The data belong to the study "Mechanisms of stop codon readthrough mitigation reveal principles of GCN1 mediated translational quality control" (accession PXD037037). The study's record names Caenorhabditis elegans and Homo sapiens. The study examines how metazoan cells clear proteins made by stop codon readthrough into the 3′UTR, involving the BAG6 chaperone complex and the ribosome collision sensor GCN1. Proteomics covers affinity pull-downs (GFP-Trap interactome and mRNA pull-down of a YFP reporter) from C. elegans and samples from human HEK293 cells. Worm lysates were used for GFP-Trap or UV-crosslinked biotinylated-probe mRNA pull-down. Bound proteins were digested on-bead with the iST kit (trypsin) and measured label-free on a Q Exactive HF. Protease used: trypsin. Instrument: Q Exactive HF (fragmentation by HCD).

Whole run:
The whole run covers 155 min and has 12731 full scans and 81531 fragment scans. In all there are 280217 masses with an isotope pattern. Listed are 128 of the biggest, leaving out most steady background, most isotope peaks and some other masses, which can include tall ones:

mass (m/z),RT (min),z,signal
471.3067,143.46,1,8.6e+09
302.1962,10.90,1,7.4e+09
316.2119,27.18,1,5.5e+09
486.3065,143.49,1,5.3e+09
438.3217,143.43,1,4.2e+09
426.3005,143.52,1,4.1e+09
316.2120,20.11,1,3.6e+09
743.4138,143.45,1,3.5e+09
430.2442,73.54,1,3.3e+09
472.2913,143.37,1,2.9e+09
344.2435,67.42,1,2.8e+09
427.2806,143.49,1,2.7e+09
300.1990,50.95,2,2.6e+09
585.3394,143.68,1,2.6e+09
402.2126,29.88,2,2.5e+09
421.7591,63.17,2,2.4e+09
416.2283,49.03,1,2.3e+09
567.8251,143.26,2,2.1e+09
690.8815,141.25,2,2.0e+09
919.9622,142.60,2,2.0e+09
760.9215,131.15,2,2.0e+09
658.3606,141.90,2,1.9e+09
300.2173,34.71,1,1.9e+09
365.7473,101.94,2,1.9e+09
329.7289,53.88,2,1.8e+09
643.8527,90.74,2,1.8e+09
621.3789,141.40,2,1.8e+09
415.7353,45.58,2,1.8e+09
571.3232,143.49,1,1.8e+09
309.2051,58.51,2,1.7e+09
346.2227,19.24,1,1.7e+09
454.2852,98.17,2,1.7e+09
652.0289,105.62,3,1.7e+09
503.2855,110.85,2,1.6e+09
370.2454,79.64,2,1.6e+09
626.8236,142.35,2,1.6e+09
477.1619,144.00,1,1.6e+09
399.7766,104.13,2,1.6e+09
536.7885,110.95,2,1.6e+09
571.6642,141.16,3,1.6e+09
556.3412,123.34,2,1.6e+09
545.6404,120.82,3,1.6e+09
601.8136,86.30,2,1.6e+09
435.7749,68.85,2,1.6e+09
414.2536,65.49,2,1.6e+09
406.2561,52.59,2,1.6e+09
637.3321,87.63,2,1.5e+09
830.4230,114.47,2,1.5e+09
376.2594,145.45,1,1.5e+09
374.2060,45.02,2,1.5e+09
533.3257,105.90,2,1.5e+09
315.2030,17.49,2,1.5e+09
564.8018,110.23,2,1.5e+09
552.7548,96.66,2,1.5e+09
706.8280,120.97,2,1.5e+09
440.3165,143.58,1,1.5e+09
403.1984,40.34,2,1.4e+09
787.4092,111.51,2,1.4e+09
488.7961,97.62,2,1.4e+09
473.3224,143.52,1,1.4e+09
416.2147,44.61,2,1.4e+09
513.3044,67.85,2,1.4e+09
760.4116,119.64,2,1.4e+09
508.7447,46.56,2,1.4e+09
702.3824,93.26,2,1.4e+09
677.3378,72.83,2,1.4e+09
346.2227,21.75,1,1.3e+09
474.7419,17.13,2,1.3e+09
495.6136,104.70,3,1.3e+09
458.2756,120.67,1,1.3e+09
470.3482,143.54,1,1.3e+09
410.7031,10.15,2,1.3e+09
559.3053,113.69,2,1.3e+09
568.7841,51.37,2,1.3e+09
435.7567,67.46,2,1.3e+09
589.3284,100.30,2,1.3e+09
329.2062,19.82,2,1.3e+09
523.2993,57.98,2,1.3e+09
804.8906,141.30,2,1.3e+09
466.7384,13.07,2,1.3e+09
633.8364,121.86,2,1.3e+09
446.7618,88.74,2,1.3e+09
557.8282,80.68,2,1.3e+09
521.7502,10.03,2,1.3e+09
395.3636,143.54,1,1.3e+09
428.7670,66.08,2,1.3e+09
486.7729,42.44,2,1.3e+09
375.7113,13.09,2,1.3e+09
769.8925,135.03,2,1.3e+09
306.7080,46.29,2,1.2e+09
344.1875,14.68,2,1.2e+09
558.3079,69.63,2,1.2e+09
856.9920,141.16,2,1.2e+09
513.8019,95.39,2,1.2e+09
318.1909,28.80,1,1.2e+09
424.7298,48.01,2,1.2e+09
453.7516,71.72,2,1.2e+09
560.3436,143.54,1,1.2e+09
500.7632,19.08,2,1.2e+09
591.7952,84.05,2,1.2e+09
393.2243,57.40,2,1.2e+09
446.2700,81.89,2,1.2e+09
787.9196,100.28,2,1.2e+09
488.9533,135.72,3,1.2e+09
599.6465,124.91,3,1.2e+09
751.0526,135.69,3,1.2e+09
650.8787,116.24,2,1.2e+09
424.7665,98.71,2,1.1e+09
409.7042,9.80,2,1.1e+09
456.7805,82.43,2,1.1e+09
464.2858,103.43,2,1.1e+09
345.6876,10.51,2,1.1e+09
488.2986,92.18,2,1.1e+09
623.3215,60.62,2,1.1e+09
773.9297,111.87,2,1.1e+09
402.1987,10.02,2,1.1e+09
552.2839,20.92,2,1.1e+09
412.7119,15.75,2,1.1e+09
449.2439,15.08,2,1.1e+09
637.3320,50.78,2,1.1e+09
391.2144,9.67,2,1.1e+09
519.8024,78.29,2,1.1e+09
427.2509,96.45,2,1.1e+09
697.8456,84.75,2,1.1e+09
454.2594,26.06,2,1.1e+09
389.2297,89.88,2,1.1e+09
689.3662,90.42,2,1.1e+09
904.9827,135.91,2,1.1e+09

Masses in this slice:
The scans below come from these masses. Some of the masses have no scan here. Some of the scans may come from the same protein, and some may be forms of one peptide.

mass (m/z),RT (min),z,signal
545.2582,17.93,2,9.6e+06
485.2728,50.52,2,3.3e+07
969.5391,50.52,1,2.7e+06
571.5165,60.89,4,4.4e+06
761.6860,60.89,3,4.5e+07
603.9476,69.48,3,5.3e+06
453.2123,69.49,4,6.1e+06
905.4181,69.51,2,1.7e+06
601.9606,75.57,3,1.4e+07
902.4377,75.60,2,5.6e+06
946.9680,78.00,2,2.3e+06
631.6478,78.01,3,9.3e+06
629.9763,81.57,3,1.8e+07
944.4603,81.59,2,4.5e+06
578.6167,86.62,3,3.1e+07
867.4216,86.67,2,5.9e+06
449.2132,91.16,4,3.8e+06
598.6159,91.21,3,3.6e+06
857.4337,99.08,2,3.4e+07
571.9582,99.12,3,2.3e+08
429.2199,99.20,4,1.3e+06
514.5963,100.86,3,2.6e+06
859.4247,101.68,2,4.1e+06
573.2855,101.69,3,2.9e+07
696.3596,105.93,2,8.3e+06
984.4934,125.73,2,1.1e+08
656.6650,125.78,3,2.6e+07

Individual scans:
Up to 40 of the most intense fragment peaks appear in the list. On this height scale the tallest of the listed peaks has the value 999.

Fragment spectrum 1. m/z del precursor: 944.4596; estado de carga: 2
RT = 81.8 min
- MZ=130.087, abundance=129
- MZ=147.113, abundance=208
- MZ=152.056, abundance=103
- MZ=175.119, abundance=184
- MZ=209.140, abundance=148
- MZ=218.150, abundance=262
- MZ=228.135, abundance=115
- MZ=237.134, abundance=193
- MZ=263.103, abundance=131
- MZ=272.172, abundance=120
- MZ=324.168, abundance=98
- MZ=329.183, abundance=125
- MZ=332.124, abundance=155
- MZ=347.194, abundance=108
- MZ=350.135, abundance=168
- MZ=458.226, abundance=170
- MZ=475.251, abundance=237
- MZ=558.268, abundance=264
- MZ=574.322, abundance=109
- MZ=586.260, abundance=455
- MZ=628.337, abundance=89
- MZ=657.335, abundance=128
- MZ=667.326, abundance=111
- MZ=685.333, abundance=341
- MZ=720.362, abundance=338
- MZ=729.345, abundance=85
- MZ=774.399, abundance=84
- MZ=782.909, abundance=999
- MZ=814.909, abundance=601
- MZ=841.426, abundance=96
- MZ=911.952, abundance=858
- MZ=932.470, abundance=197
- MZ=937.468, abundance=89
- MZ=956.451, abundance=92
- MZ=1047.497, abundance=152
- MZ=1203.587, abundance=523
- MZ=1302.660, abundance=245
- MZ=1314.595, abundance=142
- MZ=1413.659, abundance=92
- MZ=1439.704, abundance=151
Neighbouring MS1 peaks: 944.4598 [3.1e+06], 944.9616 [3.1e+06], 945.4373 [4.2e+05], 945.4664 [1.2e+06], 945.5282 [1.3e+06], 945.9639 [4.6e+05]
Call: FDSVHVGVDGETAVQEAK (0.99)
Ion assignments:
| m/z | ion |
|---|---|
| 130.087 | y1-NH3 |
| 147.113 | y1 |
| 209.140 | internal VH-CO |
| 218.150 | y2 |
| 228.135 | internal VQ |
| 237.134 | internal VH |
| 263.103 | b2 |
| 324.168 | internal SVH |
| 329.183 | y3-H2O |
| 332.124 | b3-H2O |
| 347.194 | y3 |
| 350.135 | b3 |
| 458.226 | y4-NH3 |
| 475.251 | y4 |
| 558.268 | a5 |
| 574.322 | y5 |
| 586.260 | b5 |
| 628.337 | y6-NH3 |
| 657.335 | a6 |
| 667.326 | b6-H2O |
| 685.333 | b6 |
| 720.362 | y14^2 |
| 841.426 | b8 |
| 932.470 | y9 |
| 956.451 | b9 |
| 1047.497 | y10 |
| 1203.587 | y12 |
| 1302.660 | y13 |
| 1314.595 | b13 |
| 1413.659 | b14 |
| 1439.704 | y14 |

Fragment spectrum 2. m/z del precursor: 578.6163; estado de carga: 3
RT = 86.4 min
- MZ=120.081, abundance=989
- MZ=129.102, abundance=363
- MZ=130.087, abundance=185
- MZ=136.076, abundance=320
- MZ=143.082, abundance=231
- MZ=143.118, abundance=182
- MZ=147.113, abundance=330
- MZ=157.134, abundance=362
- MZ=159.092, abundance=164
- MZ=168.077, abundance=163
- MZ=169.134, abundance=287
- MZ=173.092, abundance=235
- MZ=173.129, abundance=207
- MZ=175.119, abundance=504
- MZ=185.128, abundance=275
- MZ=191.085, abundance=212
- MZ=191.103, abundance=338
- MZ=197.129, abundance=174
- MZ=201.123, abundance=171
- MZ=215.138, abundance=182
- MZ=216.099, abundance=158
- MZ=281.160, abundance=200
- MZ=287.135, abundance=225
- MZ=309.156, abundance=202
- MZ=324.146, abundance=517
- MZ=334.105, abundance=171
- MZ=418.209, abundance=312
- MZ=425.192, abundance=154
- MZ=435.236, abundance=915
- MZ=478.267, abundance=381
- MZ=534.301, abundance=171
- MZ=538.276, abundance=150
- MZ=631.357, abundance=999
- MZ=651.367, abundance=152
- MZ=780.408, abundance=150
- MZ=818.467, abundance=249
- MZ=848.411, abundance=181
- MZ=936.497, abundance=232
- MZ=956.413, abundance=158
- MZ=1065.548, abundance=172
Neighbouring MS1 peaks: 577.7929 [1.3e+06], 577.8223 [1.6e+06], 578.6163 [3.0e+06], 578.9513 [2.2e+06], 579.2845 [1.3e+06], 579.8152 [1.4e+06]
Call: LAEM(ox)AHESAFPVPYR (0.99)
Ion assignments:
| m/z | ion |
|---|---|
| 120.081 | imm F |
| 136.076 | imm Y |
| 157.134 | a2 |
| 169.134 | internal PV-CO |
| 175.119 | y1 |
| 185.128 | b2 |
| 197.129 | internal PV |
| 418.209 | y3-NH3 |
| 435.236 | y3 |
| 534.301 | y4 |
| 631.357 | y5 |
| 936.497 | y8 |
| 956.413 | b9 |
| 1065.548 | y9 |

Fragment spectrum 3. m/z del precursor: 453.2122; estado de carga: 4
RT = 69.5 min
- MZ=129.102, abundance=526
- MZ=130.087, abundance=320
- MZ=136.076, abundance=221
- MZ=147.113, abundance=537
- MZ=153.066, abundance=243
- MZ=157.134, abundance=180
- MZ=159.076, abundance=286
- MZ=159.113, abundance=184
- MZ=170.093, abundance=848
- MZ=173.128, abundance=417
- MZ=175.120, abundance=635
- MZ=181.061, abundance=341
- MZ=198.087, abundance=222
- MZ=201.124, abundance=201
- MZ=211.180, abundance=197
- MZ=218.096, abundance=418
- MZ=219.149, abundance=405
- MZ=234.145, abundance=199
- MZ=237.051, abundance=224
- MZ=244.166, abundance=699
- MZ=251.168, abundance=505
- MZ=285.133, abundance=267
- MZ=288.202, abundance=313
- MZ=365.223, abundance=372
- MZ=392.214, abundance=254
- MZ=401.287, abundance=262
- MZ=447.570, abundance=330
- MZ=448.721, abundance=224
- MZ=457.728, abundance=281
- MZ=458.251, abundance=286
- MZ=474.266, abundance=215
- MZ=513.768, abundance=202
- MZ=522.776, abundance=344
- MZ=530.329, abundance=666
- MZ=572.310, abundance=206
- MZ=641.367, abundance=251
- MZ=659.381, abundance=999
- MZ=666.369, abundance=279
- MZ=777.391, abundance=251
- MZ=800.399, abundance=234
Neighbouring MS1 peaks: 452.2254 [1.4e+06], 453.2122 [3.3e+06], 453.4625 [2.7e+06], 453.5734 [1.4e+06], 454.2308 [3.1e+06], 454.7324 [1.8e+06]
Call: NM(ox)DATTVFHTFHTGSK (0.90)
Ion assignments:
| m/z | ion |
|---|---|
| 129.102 | y1-H2O |
| 130.087 | y1-NH3 |
| 147.113 | y1 |
| 198.087 | b2-CH4SO |
| 234.145 | y2 |
| 392.214 | y4 |
| 448.721 | y8-H2O^2 |
| 457.728 | y8^2 |
| 777.391 | y7 |

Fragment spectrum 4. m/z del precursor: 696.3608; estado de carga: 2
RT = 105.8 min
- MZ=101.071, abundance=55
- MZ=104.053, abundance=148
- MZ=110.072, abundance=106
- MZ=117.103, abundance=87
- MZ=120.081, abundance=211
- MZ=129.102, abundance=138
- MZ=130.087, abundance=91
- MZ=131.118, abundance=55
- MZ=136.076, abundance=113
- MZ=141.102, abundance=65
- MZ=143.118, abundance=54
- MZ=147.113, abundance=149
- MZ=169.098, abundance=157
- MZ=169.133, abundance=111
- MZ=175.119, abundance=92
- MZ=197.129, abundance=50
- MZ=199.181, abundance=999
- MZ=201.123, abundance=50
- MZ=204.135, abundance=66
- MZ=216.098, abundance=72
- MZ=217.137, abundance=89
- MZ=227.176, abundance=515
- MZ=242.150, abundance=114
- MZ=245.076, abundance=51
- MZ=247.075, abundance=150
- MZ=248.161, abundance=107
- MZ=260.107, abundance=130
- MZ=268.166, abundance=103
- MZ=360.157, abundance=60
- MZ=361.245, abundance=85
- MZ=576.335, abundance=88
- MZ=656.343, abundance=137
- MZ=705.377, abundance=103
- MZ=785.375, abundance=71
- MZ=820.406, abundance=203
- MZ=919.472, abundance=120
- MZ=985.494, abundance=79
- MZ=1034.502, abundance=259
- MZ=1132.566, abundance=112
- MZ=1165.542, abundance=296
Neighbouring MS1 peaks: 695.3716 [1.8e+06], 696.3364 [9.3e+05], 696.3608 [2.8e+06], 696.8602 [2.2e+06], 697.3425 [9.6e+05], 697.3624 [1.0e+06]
Call: LLMDVDESQLTK (0.99)
Ion assignments:
| m/z | ion |
|---|---|
| 101.071 | imm Q |
| 104.053 | imm M |
| 129.102 | y1-H2O |
| 130.087 | y1-NH3 |
| 147.113 | y1 |
| 199.181 | a2 |
| 216.098 | internal SQ |
| 227.176 | b2 |
| 242.150 | internal QL |
| 245.076 | internal DE |
| 247.075 | internal MD |
| 248.161 | y2 |
| 360.157 | internal LMD |
| 361.245 | y3 |
| 576.335 | y5 |
| 705.377 | y6 |
| 820.406 | y7 |
| 919.472 | y8 |
| 1034.502 | y9 |
| 1165.542 | y10 |

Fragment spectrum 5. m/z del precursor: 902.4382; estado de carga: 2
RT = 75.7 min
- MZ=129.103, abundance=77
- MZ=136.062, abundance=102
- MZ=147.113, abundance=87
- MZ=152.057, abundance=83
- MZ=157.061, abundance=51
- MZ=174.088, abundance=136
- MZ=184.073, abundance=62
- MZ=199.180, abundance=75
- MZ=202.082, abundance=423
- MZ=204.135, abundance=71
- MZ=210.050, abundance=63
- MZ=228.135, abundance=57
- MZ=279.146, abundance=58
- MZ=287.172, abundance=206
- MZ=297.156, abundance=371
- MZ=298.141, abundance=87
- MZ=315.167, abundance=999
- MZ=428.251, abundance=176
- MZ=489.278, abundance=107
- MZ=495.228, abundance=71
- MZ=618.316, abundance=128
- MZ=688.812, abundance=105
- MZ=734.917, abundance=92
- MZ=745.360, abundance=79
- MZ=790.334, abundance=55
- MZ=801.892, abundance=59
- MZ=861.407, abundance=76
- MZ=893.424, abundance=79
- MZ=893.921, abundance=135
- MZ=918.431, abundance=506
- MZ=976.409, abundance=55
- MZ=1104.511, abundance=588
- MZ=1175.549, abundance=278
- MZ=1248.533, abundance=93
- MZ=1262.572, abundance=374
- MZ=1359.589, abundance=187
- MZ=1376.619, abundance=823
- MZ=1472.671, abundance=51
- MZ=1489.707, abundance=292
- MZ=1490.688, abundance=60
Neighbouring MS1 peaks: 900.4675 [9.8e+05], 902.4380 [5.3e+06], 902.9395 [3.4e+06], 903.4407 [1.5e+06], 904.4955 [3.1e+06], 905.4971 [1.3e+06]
Call: NSLINSAWGNEEREGK (0.99)
Ion assignments:
| m/z | ion |
|---|---|
| 129.103 | y1-H2O |
| 147.113 | y1 |
| 174.088 | a2 |
| 184.073 | b2-H2O |
| 202.082 | b2 |
| 204.135 | y2 |
| 228.135 | internal IN |
| 287.172 | a3 |
| 297.156 | b3-H2O |
| 298.141 | b3-NH3 |
| 315.167 | b3 |
| 428.251 | b4 |
| 489.278 | y4 |
| 618.316 | y5 |
| 688.812 | y12^2 |
| 745.360 | y13^2 |
| 801.892 | y14^2 |
| 861.407 | y7 |
| 893.424 | prec-H2O^2 |
| 893.921 | prec-NH3^2 |
| 918.431 | y8 |
| 1104.511 | y9 |
| 1175.549 | y10 |
| 1262.572 | y11 |
| 1359.589 | y12-NH3 |
| 1376.619 | y12 |
| 1472.671 | y13-NH3 |
| 1489.707 | y13 |

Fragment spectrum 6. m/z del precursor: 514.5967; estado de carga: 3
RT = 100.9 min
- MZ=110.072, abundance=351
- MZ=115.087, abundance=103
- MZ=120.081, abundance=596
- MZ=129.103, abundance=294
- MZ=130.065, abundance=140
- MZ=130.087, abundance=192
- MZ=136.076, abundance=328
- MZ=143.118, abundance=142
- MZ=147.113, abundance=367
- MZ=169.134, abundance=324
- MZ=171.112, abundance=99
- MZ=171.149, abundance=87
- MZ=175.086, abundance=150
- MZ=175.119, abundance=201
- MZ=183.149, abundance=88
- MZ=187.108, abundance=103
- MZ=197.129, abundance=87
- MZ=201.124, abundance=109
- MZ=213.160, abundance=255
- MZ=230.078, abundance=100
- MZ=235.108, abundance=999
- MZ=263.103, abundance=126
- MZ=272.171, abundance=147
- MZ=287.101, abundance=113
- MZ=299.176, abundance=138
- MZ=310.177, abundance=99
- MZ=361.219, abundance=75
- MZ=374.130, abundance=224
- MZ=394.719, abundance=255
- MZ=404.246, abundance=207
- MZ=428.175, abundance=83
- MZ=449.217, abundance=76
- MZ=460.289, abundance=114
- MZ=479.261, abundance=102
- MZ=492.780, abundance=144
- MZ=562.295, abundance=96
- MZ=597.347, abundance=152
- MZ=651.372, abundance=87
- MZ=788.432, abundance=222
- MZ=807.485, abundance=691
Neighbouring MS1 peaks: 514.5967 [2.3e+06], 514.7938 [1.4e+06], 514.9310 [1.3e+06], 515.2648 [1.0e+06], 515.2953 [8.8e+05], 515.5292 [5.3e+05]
Call: DFSGNDVPLHVSVR (0.90)
Ion assignments:
| m/z | ion |
|---|---|
| 110.072 | imm H |
| 120.081 | imm F |
| 169.134 | internal VP-CO |
| 175.119 | y1 |
| 187.108 | internal VS |
| 197.129 | internal VP |
| 230.078 | internal ND |
| 235.108 | a2 |
| 263.103 | b2 |
| 287.101 | internal GND |
| 299.176 | y5^2 |
| 361.219 | y3 |
| 374.130 | internal SGND |
| 404.246 | y7^2 |
| 460.289 | y4 |
| 597.347 | y5 |
| 807.485 | y7 |

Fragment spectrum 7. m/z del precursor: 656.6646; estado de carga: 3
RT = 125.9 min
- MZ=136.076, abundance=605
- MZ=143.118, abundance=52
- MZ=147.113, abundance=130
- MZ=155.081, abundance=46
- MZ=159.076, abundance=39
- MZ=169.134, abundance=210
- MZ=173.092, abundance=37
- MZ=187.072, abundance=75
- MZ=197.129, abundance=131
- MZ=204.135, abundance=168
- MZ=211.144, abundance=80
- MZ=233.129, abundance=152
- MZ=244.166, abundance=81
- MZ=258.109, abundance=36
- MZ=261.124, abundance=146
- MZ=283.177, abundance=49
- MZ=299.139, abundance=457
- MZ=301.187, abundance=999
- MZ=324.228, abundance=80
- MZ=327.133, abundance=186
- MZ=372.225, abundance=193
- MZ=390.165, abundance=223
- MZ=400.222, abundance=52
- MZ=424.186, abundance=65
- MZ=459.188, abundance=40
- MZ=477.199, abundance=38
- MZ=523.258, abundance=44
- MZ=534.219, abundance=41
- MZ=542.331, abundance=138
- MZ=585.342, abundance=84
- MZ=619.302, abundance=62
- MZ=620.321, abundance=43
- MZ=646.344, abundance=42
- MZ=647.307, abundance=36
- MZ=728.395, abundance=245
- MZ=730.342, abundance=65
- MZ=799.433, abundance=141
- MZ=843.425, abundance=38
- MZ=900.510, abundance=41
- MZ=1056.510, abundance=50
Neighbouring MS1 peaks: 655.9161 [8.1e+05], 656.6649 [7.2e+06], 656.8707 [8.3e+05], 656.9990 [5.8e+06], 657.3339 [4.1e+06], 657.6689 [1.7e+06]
Call: YYPVPYESGLAGEGLAPGK (0.99)
Ion assignments:
| m/z | ion |
|---|---|
| 136.076 | imm Y |
| 147.113 | y1 |
| 155.081 | internal PG |
| 159.076 | internal GE-CO |
| 169.134 | internal PV-CO |
| 187.072 | internal GE |
| 197.129 | internal PV |
| 204.135 | y2 |
| 233.129 | internal YP-CO |
| 258.109 | internal AGE |
| 261.124 | internal YP |
| 283.177 | y3-H2O |
| 299.139 | a2 |
| 301.187 | y3 |
| 327.133 | b2 |
| 372.225 | y4 |
| 390.165 | internal PYE |
| 400.222 | y9^2 |
| 424.186 | b3 |
| 477.199 | internal PYES |
| 523.258 | b4 |
| 534.219 | internal PYESG |
| 542.331 | y6 |
| 647.307 | internal PYESGL |
| 728.395 | y8 |
| 799.433 | y9 |

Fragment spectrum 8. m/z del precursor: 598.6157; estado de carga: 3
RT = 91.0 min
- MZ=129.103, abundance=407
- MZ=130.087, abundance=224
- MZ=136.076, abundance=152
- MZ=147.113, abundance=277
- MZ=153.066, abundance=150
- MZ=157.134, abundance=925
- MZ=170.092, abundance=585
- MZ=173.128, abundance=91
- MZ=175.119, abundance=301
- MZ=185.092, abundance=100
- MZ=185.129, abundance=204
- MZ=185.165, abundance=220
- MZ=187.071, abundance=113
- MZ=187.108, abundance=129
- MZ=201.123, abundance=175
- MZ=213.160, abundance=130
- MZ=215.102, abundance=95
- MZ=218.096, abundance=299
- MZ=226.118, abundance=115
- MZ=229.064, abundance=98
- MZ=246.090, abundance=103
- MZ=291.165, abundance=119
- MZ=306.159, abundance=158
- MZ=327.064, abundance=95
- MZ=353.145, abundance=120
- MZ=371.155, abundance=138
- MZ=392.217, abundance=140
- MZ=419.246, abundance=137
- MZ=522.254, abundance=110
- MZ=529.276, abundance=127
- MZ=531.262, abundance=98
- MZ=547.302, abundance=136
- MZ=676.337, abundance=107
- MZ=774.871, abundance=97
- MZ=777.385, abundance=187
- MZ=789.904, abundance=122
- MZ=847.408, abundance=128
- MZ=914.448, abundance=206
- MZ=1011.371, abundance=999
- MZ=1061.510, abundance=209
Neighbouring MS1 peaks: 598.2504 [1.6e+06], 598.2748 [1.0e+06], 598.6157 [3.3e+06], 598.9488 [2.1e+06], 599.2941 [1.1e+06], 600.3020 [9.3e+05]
Relative to scan 3, this peptide measures about 15.99 Da lighter. Recurring here: that scan's y1, y4 and y7.
Call: NMDATTVFHTFHTGSK (0.99)
Ion assignments:
| m/z | ion |
|---|---|
| 129.103 | y1-H2O |
| 130.087 | y1-NH3 |
| 147.113 | y1 |
| 218.096 | a2 |
| 229.064 | b2-NH3 |
| 246.090 | b2 |
| 291.165 | y3 |
| 392.217 | y4 |
| 522.254 | y9-H2O^2 |
| 529.276 | y5 |
| 531.262 | y9^2 |
| 676.337 | y6 |
| 774.871 | y14^2 |
| 777.385 | y7 |
| 914.448 | y8 |
| 1061.510 | y9 |

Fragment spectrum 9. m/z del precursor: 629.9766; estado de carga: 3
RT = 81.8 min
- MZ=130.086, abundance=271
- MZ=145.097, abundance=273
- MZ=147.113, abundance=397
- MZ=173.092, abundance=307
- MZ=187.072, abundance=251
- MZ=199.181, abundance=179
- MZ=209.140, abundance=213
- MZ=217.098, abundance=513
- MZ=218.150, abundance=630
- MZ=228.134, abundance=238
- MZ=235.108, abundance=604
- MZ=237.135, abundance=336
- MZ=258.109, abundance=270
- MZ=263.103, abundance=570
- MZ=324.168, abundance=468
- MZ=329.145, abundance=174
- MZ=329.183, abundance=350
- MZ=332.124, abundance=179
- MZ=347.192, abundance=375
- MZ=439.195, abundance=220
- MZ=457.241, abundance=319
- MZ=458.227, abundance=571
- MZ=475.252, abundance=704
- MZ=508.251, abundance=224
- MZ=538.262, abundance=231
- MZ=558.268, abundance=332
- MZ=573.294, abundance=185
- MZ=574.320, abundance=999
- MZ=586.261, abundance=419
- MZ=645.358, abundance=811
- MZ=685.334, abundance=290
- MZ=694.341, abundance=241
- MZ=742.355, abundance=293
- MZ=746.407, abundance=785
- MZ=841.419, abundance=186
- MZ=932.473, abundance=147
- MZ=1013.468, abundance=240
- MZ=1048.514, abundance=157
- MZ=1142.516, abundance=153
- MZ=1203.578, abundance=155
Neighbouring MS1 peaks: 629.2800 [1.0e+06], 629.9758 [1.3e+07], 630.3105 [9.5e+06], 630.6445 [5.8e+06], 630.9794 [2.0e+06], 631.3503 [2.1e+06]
The same neutral mass as scan 1, at another charge and at about the same time. Shared peaks include scan 1's b8, y1, y2, y3, y4, y5, y9 and y12.
Call: FDSVHVGVDGETAVQEAK (0.99)
Ion assignments:
| m/z | ion |
|---|---|
| 130.086 | y1-NH3 |
| 145.097 | internal TA-CO |
| 147.113 | y1 |
| 173.092 | internal TA |
| 187.072 | internal GE |
| 209.140 | internal VH-CO |
| 218.150 | y2 |
| 228.134 | internal VQ |
| 235.108 | a2 |
| 237.135 | internal VH |
| 258.109 | internal QE |
| 263.103 | b2 |
| 324.168 | internal SVH |
| 329.145 | internal QEA |
| 329.183 | y3-H2O |
| 332.124 | b3-H2O |
| 347.192 | y3 |
| 439.195 | internal DSVH |
| 457.241 | y4-H2O |
| 458.227 | y4-NH3 |
| 475.252 | y4 |
| 558.268 | a5 |
| 574.320 | y5 |
| 586.261 | b5 |
| 645.358 | y6 |
| 685.334 | b6 |
| 742.355 | b7 |
| 746.407 | y7 |
| 841.419 | b8 |
| 932.473 | y9 |
| 1013.468 | b10 |
| 1142.516 | b11 |
| 1203.578 | y12 |

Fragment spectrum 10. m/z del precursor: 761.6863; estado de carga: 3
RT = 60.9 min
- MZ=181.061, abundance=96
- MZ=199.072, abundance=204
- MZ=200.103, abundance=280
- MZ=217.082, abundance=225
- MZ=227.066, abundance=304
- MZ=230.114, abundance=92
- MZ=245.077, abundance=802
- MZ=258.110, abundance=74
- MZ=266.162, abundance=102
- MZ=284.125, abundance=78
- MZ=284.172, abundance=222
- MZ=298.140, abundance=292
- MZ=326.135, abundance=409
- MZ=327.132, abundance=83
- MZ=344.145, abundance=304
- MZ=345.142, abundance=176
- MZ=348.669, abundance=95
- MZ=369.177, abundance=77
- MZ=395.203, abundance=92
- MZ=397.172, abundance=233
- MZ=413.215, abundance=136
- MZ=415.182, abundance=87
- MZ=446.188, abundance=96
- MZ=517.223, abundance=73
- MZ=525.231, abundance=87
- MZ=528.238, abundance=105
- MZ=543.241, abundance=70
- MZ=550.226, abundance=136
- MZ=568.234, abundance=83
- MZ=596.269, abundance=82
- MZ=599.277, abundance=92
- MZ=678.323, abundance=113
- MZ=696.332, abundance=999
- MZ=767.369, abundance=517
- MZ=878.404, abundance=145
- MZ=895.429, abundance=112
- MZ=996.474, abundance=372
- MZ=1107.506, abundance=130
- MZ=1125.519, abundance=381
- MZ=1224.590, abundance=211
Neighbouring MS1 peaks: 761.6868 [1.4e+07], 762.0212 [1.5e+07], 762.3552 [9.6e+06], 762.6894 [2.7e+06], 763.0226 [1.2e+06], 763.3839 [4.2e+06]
Call: EDVAQATSEQVETQAPADEHK (0.99)
Ion assignments:
| m/z | ion |
|---|---|
| 200.103 | internal AQ |
| 217.082 | a2 |
| 227.066 | b2-H2O |
| 230.114 | internal TQ |
| 245.077 | b2 |
| 258.110 | internal EQ |
| 266.162 | y2-H2O |
| 284.125 | internal PAD |
| 284.172 | y2 |
| 326.135 | b3-H2O |
| 327.132 | internal SEQ-H2O |
| 344.145 | b3 |
| 345.142 | internal SEQ |
| 348.669 | y6^2 |
| 395.203 | y3-H2O |
| 397.172 | b4-H2O |
| 413.215 | y3 |
| 415.182 | b4 |
| 446.188 | internal TSEQ |
| 525.231 | b5-H2O |
| 528.238 | y4 |
| 543.241 | b5 |
| 550.226 | internal PADEH |
| 596.269 | b6-H2O |
| 599.277 | y5 |
| 678.323 | y6-H2O |
| 696.332 | y6 |
| 767.369 | y7 |
| 878.404 | y8-NH3 |
| 895.429 | y8 |
| 996.474 | y9 |
| 1107.506 | y10-H2O |
| 1125.519 | y10 |
| 1224.590 | y11 |

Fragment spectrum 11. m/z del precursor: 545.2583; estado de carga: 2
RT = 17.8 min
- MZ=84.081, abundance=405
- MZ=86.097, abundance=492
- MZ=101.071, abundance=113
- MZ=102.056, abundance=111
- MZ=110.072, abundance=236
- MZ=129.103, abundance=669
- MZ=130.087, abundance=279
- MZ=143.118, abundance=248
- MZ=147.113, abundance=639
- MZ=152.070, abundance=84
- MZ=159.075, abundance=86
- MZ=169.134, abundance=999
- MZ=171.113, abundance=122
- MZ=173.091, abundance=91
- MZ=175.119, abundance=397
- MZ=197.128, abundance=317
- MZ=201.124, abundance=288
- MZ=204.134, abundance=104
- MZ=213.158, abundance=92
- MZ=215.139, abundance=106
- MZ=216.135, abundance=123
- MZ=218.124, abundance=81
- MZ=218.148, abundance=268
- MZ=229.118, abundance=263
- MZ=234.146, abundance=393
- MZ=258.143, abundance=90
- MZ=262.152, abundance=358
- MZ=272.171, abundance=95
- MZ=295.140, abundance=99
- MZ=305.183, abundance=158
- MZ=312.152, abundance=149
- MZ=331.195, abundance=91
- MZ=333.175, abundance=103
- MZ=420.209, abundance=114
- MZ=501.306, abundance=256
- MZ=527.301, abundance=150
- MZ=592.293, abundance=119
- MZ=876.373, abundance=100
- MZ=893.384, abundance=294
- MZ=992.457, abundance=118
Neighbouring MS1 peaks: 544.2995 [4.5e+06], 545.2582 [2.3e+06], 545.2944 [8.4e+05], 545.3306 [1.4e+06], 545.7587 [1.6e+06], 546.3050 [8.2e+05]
Call: PVDADTASDAK (0.99)
Ion assignments:
| m/z | ion |
|---|---|
| 84.081 | imm K-NH3 |
| 129.103 | y1-H2O |
| 130.087 | y1-NH3 |
| 147.113 | y1 |
| 159.075 | internal AS |
| 169.134 | a2 |
| 173.091 | internal TA |
| 197.128 | b2 |
| 201.124 | y2-NH3 |
| 218.148 | y2 |
| 312.152 | b3 |
| 333.175 | y3 |
| 420.209 | y4 |
| 592.293 | y6 |
| 893.384 | y9 |
| 992.457 | y10 |

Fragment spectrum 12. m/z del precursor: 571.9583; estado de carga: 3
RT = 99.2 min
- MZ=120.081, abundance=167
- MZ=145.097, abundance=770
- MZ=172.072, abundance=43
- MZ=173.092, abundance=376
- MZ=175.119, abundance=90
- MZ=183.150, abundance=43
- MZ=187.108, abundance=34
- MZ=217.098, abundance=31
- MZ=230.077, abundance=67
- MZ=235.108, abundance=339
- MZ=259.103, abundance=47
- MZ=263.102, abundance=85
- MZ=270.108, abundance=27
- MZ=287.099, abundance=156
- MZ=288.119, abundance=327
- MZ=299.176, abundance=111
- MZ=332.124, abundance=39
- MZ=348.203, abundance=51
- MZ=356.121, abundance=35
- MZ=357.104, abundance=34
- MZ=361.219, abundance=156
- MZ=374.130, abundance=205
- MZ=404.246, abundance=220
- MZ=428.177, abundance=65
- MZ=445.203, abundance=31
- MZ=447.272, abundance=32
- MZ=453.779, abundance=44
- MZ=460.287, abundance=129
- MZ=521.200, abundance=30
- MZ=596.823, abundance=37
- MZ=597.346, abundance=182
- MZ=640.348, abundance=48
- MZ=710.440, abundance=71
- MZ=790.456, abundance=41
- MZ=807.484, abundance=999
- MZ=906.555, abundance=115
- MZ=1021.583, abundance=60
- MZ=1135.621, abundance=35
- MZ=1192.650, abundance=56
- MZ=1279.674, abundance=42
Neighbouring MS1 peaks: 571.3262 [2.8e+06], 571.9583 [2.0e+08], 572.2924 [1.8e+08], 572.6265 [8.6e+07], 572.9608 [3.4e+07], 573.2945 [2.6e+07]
Against scan 6, the neutral mass is about 172.08 Da heavier. The peaks in common include that scan's y1, y3, y4, y5, y5^2, y7 and y7^2.
Call: TADFSGNDVPLHVSVR (0.99)
Ion assignments:
| m/z | ion |
|---|---|
| 120.081 | imm F |
| 145.097 | a2 |
| 172.072 | internal GN |
| 173.092 | b2 |
| 175.119 | y1 |
| 187.108 | internal VS |
| 217.098 | internal FS-H2O |
| 230.077 | internal ND |
| 235.108 | internal FS |
| 259.103 | internal SGN |
| 263.102 | internal DF |
| 270.108 | b3-H2O |
| 287.099 | internal GND |
| 288.119 | b3 |
| 299.176 | y5^2 |
| 348.203 | internal PLH |
| 361.219 | y3 |
| 374.130 | internal SGND |
| 404.246 | y7^2 |
| 447.272 | internal VPLH |
| 453.779 | y8^2 |
| 460.287 | y4 |
| 596.823 | y11^2 |
| 597.346 | y5 |
| 640.348 | y12^2 |
| 710.440 | y6 |
| 790.456 | y7-NH3 |
| 807.484 | y7 |
| 906.555 | y8 |
| 1021.583 | y9 |
| 1135.621 | y10 |
| 1192.650 | y11 |
| 1279.674 | y12 |

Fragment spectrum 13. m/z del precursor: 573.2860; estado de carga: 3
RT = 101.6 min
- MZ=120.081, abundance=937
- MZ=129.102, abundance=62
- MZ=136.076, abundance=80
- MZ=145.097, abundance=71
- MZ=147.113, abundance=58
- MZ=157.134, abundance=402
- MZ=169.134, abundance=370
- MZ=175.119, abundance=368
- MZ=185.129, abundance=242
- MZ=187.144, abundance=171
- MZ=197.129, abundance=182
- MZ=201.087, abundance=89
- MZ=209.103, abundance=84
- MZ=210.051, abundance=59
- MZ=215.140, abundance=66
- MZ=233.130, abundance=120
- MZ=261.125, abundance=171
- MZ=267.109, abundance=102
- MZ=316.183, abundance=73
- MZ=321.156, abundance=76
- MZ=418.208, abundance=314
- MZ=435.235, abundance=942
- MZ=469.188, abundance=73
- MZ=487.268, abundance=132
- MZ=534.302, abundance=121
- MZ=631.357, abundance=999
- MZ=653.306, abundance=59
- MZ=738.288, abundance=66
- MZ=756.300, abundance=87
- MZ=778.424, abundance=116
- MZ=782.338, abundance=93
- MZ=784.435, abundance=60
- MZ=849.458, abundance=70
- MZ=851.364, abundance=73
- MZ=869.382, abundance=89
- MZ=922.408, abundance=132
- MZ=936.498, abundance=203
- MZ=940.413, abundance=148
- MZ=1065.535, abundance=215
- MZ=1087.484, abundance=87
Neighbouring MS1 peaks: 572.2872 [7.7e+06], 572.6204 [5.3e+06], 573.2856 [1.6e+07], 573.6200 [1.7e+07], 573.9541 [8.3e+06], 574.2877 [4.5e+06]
Relative to scan 2, this peptide measures about 15.99 Da lighter. Shared peaks include scan 2's b2, y1, y3, y4, y5, y8 and y9. Moved by the same mass: that scan's b9 to 940.413.
Call: LAEMAHESAFPVPYR (0.99)
Ion assignments:
| m/z | ion |
|---|---|
| 120.081 | imm F |
| 136.076 | imm Y |
| 157.134 | a2 |
| 169.134 | internal PV-CO |
| 175.119 | y1 |
| 185.129 | b2 |
| 197.129 | internal PV |
| 201.087 | internal AE |
| 209.103 | internal AH |
| 233.130 | internal PY-CO |
| 261.125 | internal PY |
| 267.109 | internal HE |
| 316.183 | y5^2 |
| 321.156 | y2-NH3 |
| 418.208 | y3-NH3 |
| 435.235 | y3 |
| 469.188 | internal EMAH |
| 534.302 | y4 |
| 631.357 | y5 |
| 653.306 | b6 |
| 778.424 | y6 |
| 849.458 | y7 |
| 851.364 | b8-H2O |
| 869.382 | b8 |
| 922.408 | b9-H2O |
| 936.498 | y8 |
| 940.413 | b9 |
| 1065.535 | y9 |
| 1087.484 | b10 |

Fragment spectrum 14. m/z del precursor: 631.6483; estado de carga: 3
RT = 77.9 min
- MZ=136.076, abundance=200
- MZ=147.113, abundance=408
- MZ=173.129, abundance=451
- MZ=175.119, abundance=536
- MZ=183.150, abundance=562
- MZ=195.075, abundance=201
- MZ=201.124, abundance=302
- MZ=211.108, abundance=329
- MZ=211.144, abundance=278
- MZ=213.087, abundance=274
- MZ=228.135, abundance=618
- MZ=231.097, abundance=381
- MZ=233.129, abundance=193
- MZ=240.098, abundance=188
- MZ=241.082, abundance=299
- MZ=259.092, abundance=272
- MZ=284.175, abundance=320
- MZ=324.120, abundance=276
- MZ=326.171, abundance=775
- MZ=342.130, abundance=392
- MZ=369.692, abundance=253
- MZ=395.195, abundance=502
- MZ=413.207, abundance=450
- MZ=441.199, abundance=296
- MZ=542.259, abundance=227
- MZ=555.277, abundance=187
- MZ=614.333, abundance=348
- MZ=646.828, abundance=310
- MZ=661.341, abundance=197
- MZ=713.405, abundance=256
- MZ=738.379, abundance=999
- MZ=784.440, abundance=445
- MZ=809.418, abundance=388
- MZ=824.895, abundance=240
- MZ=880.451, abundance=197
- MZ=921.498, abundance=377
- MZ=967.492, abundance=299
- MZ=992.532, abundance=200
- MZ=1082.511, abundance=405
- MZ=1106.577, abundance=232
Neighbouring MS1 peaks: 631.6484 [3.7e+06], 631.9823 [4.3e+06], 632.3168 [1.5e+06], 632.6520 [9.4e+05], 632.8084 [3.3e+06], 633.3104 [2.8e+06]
Call: EETVAAPLDSAAPVEEHK (0.99)
Ion assignments:
| m/z | ion |
|---|---|
| 147.113 | y1 |
| 173.129 | internal TV-CO |
| 183.150 | internal PL-CO |
| 201.124 | internal TV |
| 211.144 | internal PL |
| 231.097 | a2 |
| 241.082 | b2-H2O |
| 259.092 | b2 |
| 284.175 | y2 |
| 326.171 | internal PLD |
| 342.130 | b3-H2O |
| 369.692 | y6^2 |
| 413.207 | internal PLDS |
| 441.199 | b4-H2O |
| 542.259 | y4 |
| 555.277 | internal PLDSAA |
| 646.828 | y12^2 |
| 738.379 | y6 |
| 809.418 | y7 |
| 880.451 | y8 |
| 967.492 | y9 |
| 1082.511 | y10 |

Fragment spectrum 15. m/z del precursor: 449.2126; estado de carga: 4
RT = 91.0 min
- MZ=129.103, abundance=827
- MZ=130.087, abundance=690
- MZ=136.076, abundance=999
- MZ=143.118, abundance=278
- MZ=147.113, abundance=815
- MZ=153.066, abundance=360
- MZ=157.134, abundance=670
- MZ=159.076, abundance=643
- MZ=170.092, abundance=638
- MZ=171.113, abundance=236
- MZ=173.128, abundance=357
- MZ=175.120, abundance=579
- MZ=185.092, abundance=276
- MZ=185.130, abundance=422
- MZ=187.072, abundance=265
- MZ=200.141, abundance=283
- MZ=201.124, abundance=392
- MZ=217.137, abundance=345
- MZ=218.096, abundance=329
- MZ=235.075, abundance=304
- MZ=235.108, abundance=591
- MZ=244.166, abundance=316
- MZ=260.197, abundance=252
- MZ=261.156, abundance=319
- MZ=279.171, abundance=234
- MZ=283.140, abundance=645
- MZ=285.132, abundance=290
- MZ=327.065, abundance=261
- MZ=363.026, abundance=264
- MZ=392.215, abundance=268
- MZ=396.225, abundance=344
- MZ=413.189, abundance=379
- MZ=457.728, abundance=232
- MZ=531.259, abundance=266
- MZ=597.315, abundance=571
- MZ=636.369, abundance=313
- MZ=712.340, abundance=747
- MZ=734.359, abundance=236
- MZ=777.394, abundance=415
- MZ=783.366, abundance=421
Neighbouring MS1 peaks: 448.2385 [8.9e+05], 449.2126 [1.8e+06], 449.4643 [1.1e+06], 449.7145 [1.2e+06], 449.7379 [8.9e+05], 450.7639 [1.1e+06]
Same neutral mass as scan 8, in a different charge state and at about the same time. The peaks in common include scan 8's y1, y4, y7 and y9^2.
Call: NMDATTVFHTFHTGSK (0.90)
Ion assignments:
| m/z | ion |
|---|---|
| 129.103 | y1-H2O |
| 130.087 | y1-NH3 |
| 147.113 | y1 |
| 218.096 | a2 |
| 392.215 | y4 |
| 457.728 | y8^2 |
| 531.259 | y9^2 |
| 777.394 | y7 |

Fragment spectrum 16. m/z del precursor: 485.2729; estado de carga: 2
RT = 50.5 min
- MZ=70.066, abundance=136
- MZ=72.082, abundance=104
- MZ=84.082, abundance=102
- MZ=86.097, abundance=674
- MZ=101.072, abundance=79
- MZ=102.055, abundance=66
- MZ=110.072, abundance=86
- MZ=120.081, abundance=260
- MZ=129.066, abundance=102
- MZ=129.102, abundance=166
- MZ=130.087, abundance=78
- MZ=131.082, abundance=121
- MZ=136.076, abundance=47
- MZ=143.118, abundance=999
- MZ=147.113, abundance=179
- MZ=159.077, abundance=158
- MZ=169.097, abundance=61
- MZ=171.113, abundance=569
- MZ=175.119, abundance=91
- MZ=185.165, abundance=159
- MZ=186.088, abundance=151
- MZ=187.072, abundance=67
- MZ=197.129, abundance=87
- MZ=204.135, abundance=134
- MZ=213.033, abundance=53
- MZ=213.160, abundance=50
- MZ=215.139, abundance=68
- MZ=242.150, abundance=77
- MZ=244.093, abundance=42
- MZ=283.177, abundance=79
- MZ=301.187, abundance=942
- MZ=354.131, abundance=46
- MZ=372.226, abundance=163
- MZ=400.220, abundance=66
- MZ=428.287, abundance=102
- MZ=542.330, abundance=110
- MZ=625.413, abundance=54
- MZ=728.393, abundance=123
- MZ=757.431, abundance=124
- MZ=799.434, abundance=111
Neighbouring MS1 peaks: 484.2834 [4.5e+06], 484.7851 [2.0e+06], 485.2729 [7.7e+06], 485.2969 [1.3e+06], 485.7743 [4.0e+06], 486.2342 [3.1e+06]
Compared with scan 7, the neutral mass is about 998.44 Da lighter. Recurring here: that scan's y1, y2, y3, y4, y6, y8, y9 and y9^2.
Call: GLAGEGLAPGK (0.99)
Ion assignments:
| m/z | ion |
|---|---|
| 70.066 | imm P |
| 84.082 | imm K-NH3 |
| 86.097 | imm L/I |
| 101.072 | internal AG-CO |
| 102.055 | imm E |
| 129.066 | internal AG |
| 129.102 | y1-H2O |
| 130.087 | y1-NH3 |
| 143.118 | a2 |
| 147.113 | y1 |
| 159.077 | internal GE-CO |
| 169.097 | internal AP |
| 171.113 | b2 |
| 187.072 | internal GE |
| 204.135 | y2 |
| 242.150 | b3 |
| 244.093 | internal GEG |
| 283.177 | y3-H2O |
| 301.187 | y3 |
| 372.226 | y4 |
| 400.220 | y9^2 |
| 542.330 | y6 |
| 728.393 | y8 |
| 799.434 | y9 |

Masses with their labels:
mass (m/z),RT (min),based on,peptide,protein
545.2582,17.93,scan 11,PVDADTASDAK,lec-2
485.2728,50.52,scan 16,GLAGEGLAPGK,lec-2
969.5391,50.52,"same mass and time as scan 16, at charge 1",GLAGEGLAPGK,lec-2
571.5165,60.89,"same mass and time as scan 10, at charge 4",EDVAQATSEQVETQAPADEHK,lec-2
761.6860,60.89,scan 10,EDVAQATSEQVETQAPADEHK,lec-2
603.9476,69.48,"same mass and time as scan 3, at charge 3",NM(ox)DATTVFHTFHTGSK,fat-4
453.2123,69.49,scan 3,NM(ox)DATTVFHTFHTGSK,fat-4
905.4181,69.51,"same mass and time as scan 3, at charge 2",NM(ox)DATTVFHTFHTGSK,fat-4
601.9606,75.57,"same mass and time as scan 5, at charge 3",NSLINSAWGNEEREGK,lec-2
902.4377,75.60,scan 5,NSLINSAWGNEEREGK,lec-2
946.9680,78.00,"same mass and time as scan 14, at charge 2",EETVAAPLDSAAPVEEHK,lec-2
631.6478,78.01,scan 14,EETVAAPLDSAAPVEEHK,lec-2
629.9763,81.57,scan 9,FDSVHVGVDGETAVQEAK,lec-2
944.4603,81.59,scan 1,FDSVHVGVDGETAVQEAK,lec-2
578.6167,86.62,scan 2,LAEM(ox)AHESAFPVPYR,lec-2
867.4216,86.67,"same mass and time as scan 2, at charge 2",LAEM(ox)AHESAFPVPYR,lec-2
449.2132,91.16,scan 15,NMDATTVFHTFHTGSK,fat-4
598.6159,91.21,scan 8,NMDATTVFHTFHTGSK,fat-4
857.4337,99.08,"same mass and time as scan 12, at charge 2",TADFSGNDVPLHVSVR,lec-2
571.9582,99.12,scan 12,TADFSGNDVPLHVSVR,lec-2
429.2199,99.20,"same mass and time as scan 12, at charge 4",TADFSGNDVPLHVSVR,lec-2
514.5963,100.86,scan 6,DFSGNDVPLHVSVR,lec-2
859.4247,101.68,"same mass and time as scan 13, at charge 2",LAEMAHESAFPVPYR,lec-2
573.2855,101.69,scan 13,LAEMAHESAFPVPYR,lec-2
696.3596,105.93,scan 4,LLMDVDESQLTK,sftb-1
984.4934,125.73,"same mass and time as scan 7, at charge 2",YYPVPYESGLAGEGLAPGK,lec-2
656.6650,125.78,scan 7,YYPVPYESGLAGEGLAPGK,lec-2

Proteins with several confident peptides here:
- Scans 1, 2, 5, 6, 7, 9, 10, 11, 12, 13, 14 and 16: 10 peptides of 32 kDa GBP (lec-2, Q20684). These scans cover residues 29-39, 95-112, 150-167, 521-541, 965-979, 1013-1028, 1112-1130 and 1172-1187 of its 1245 residues.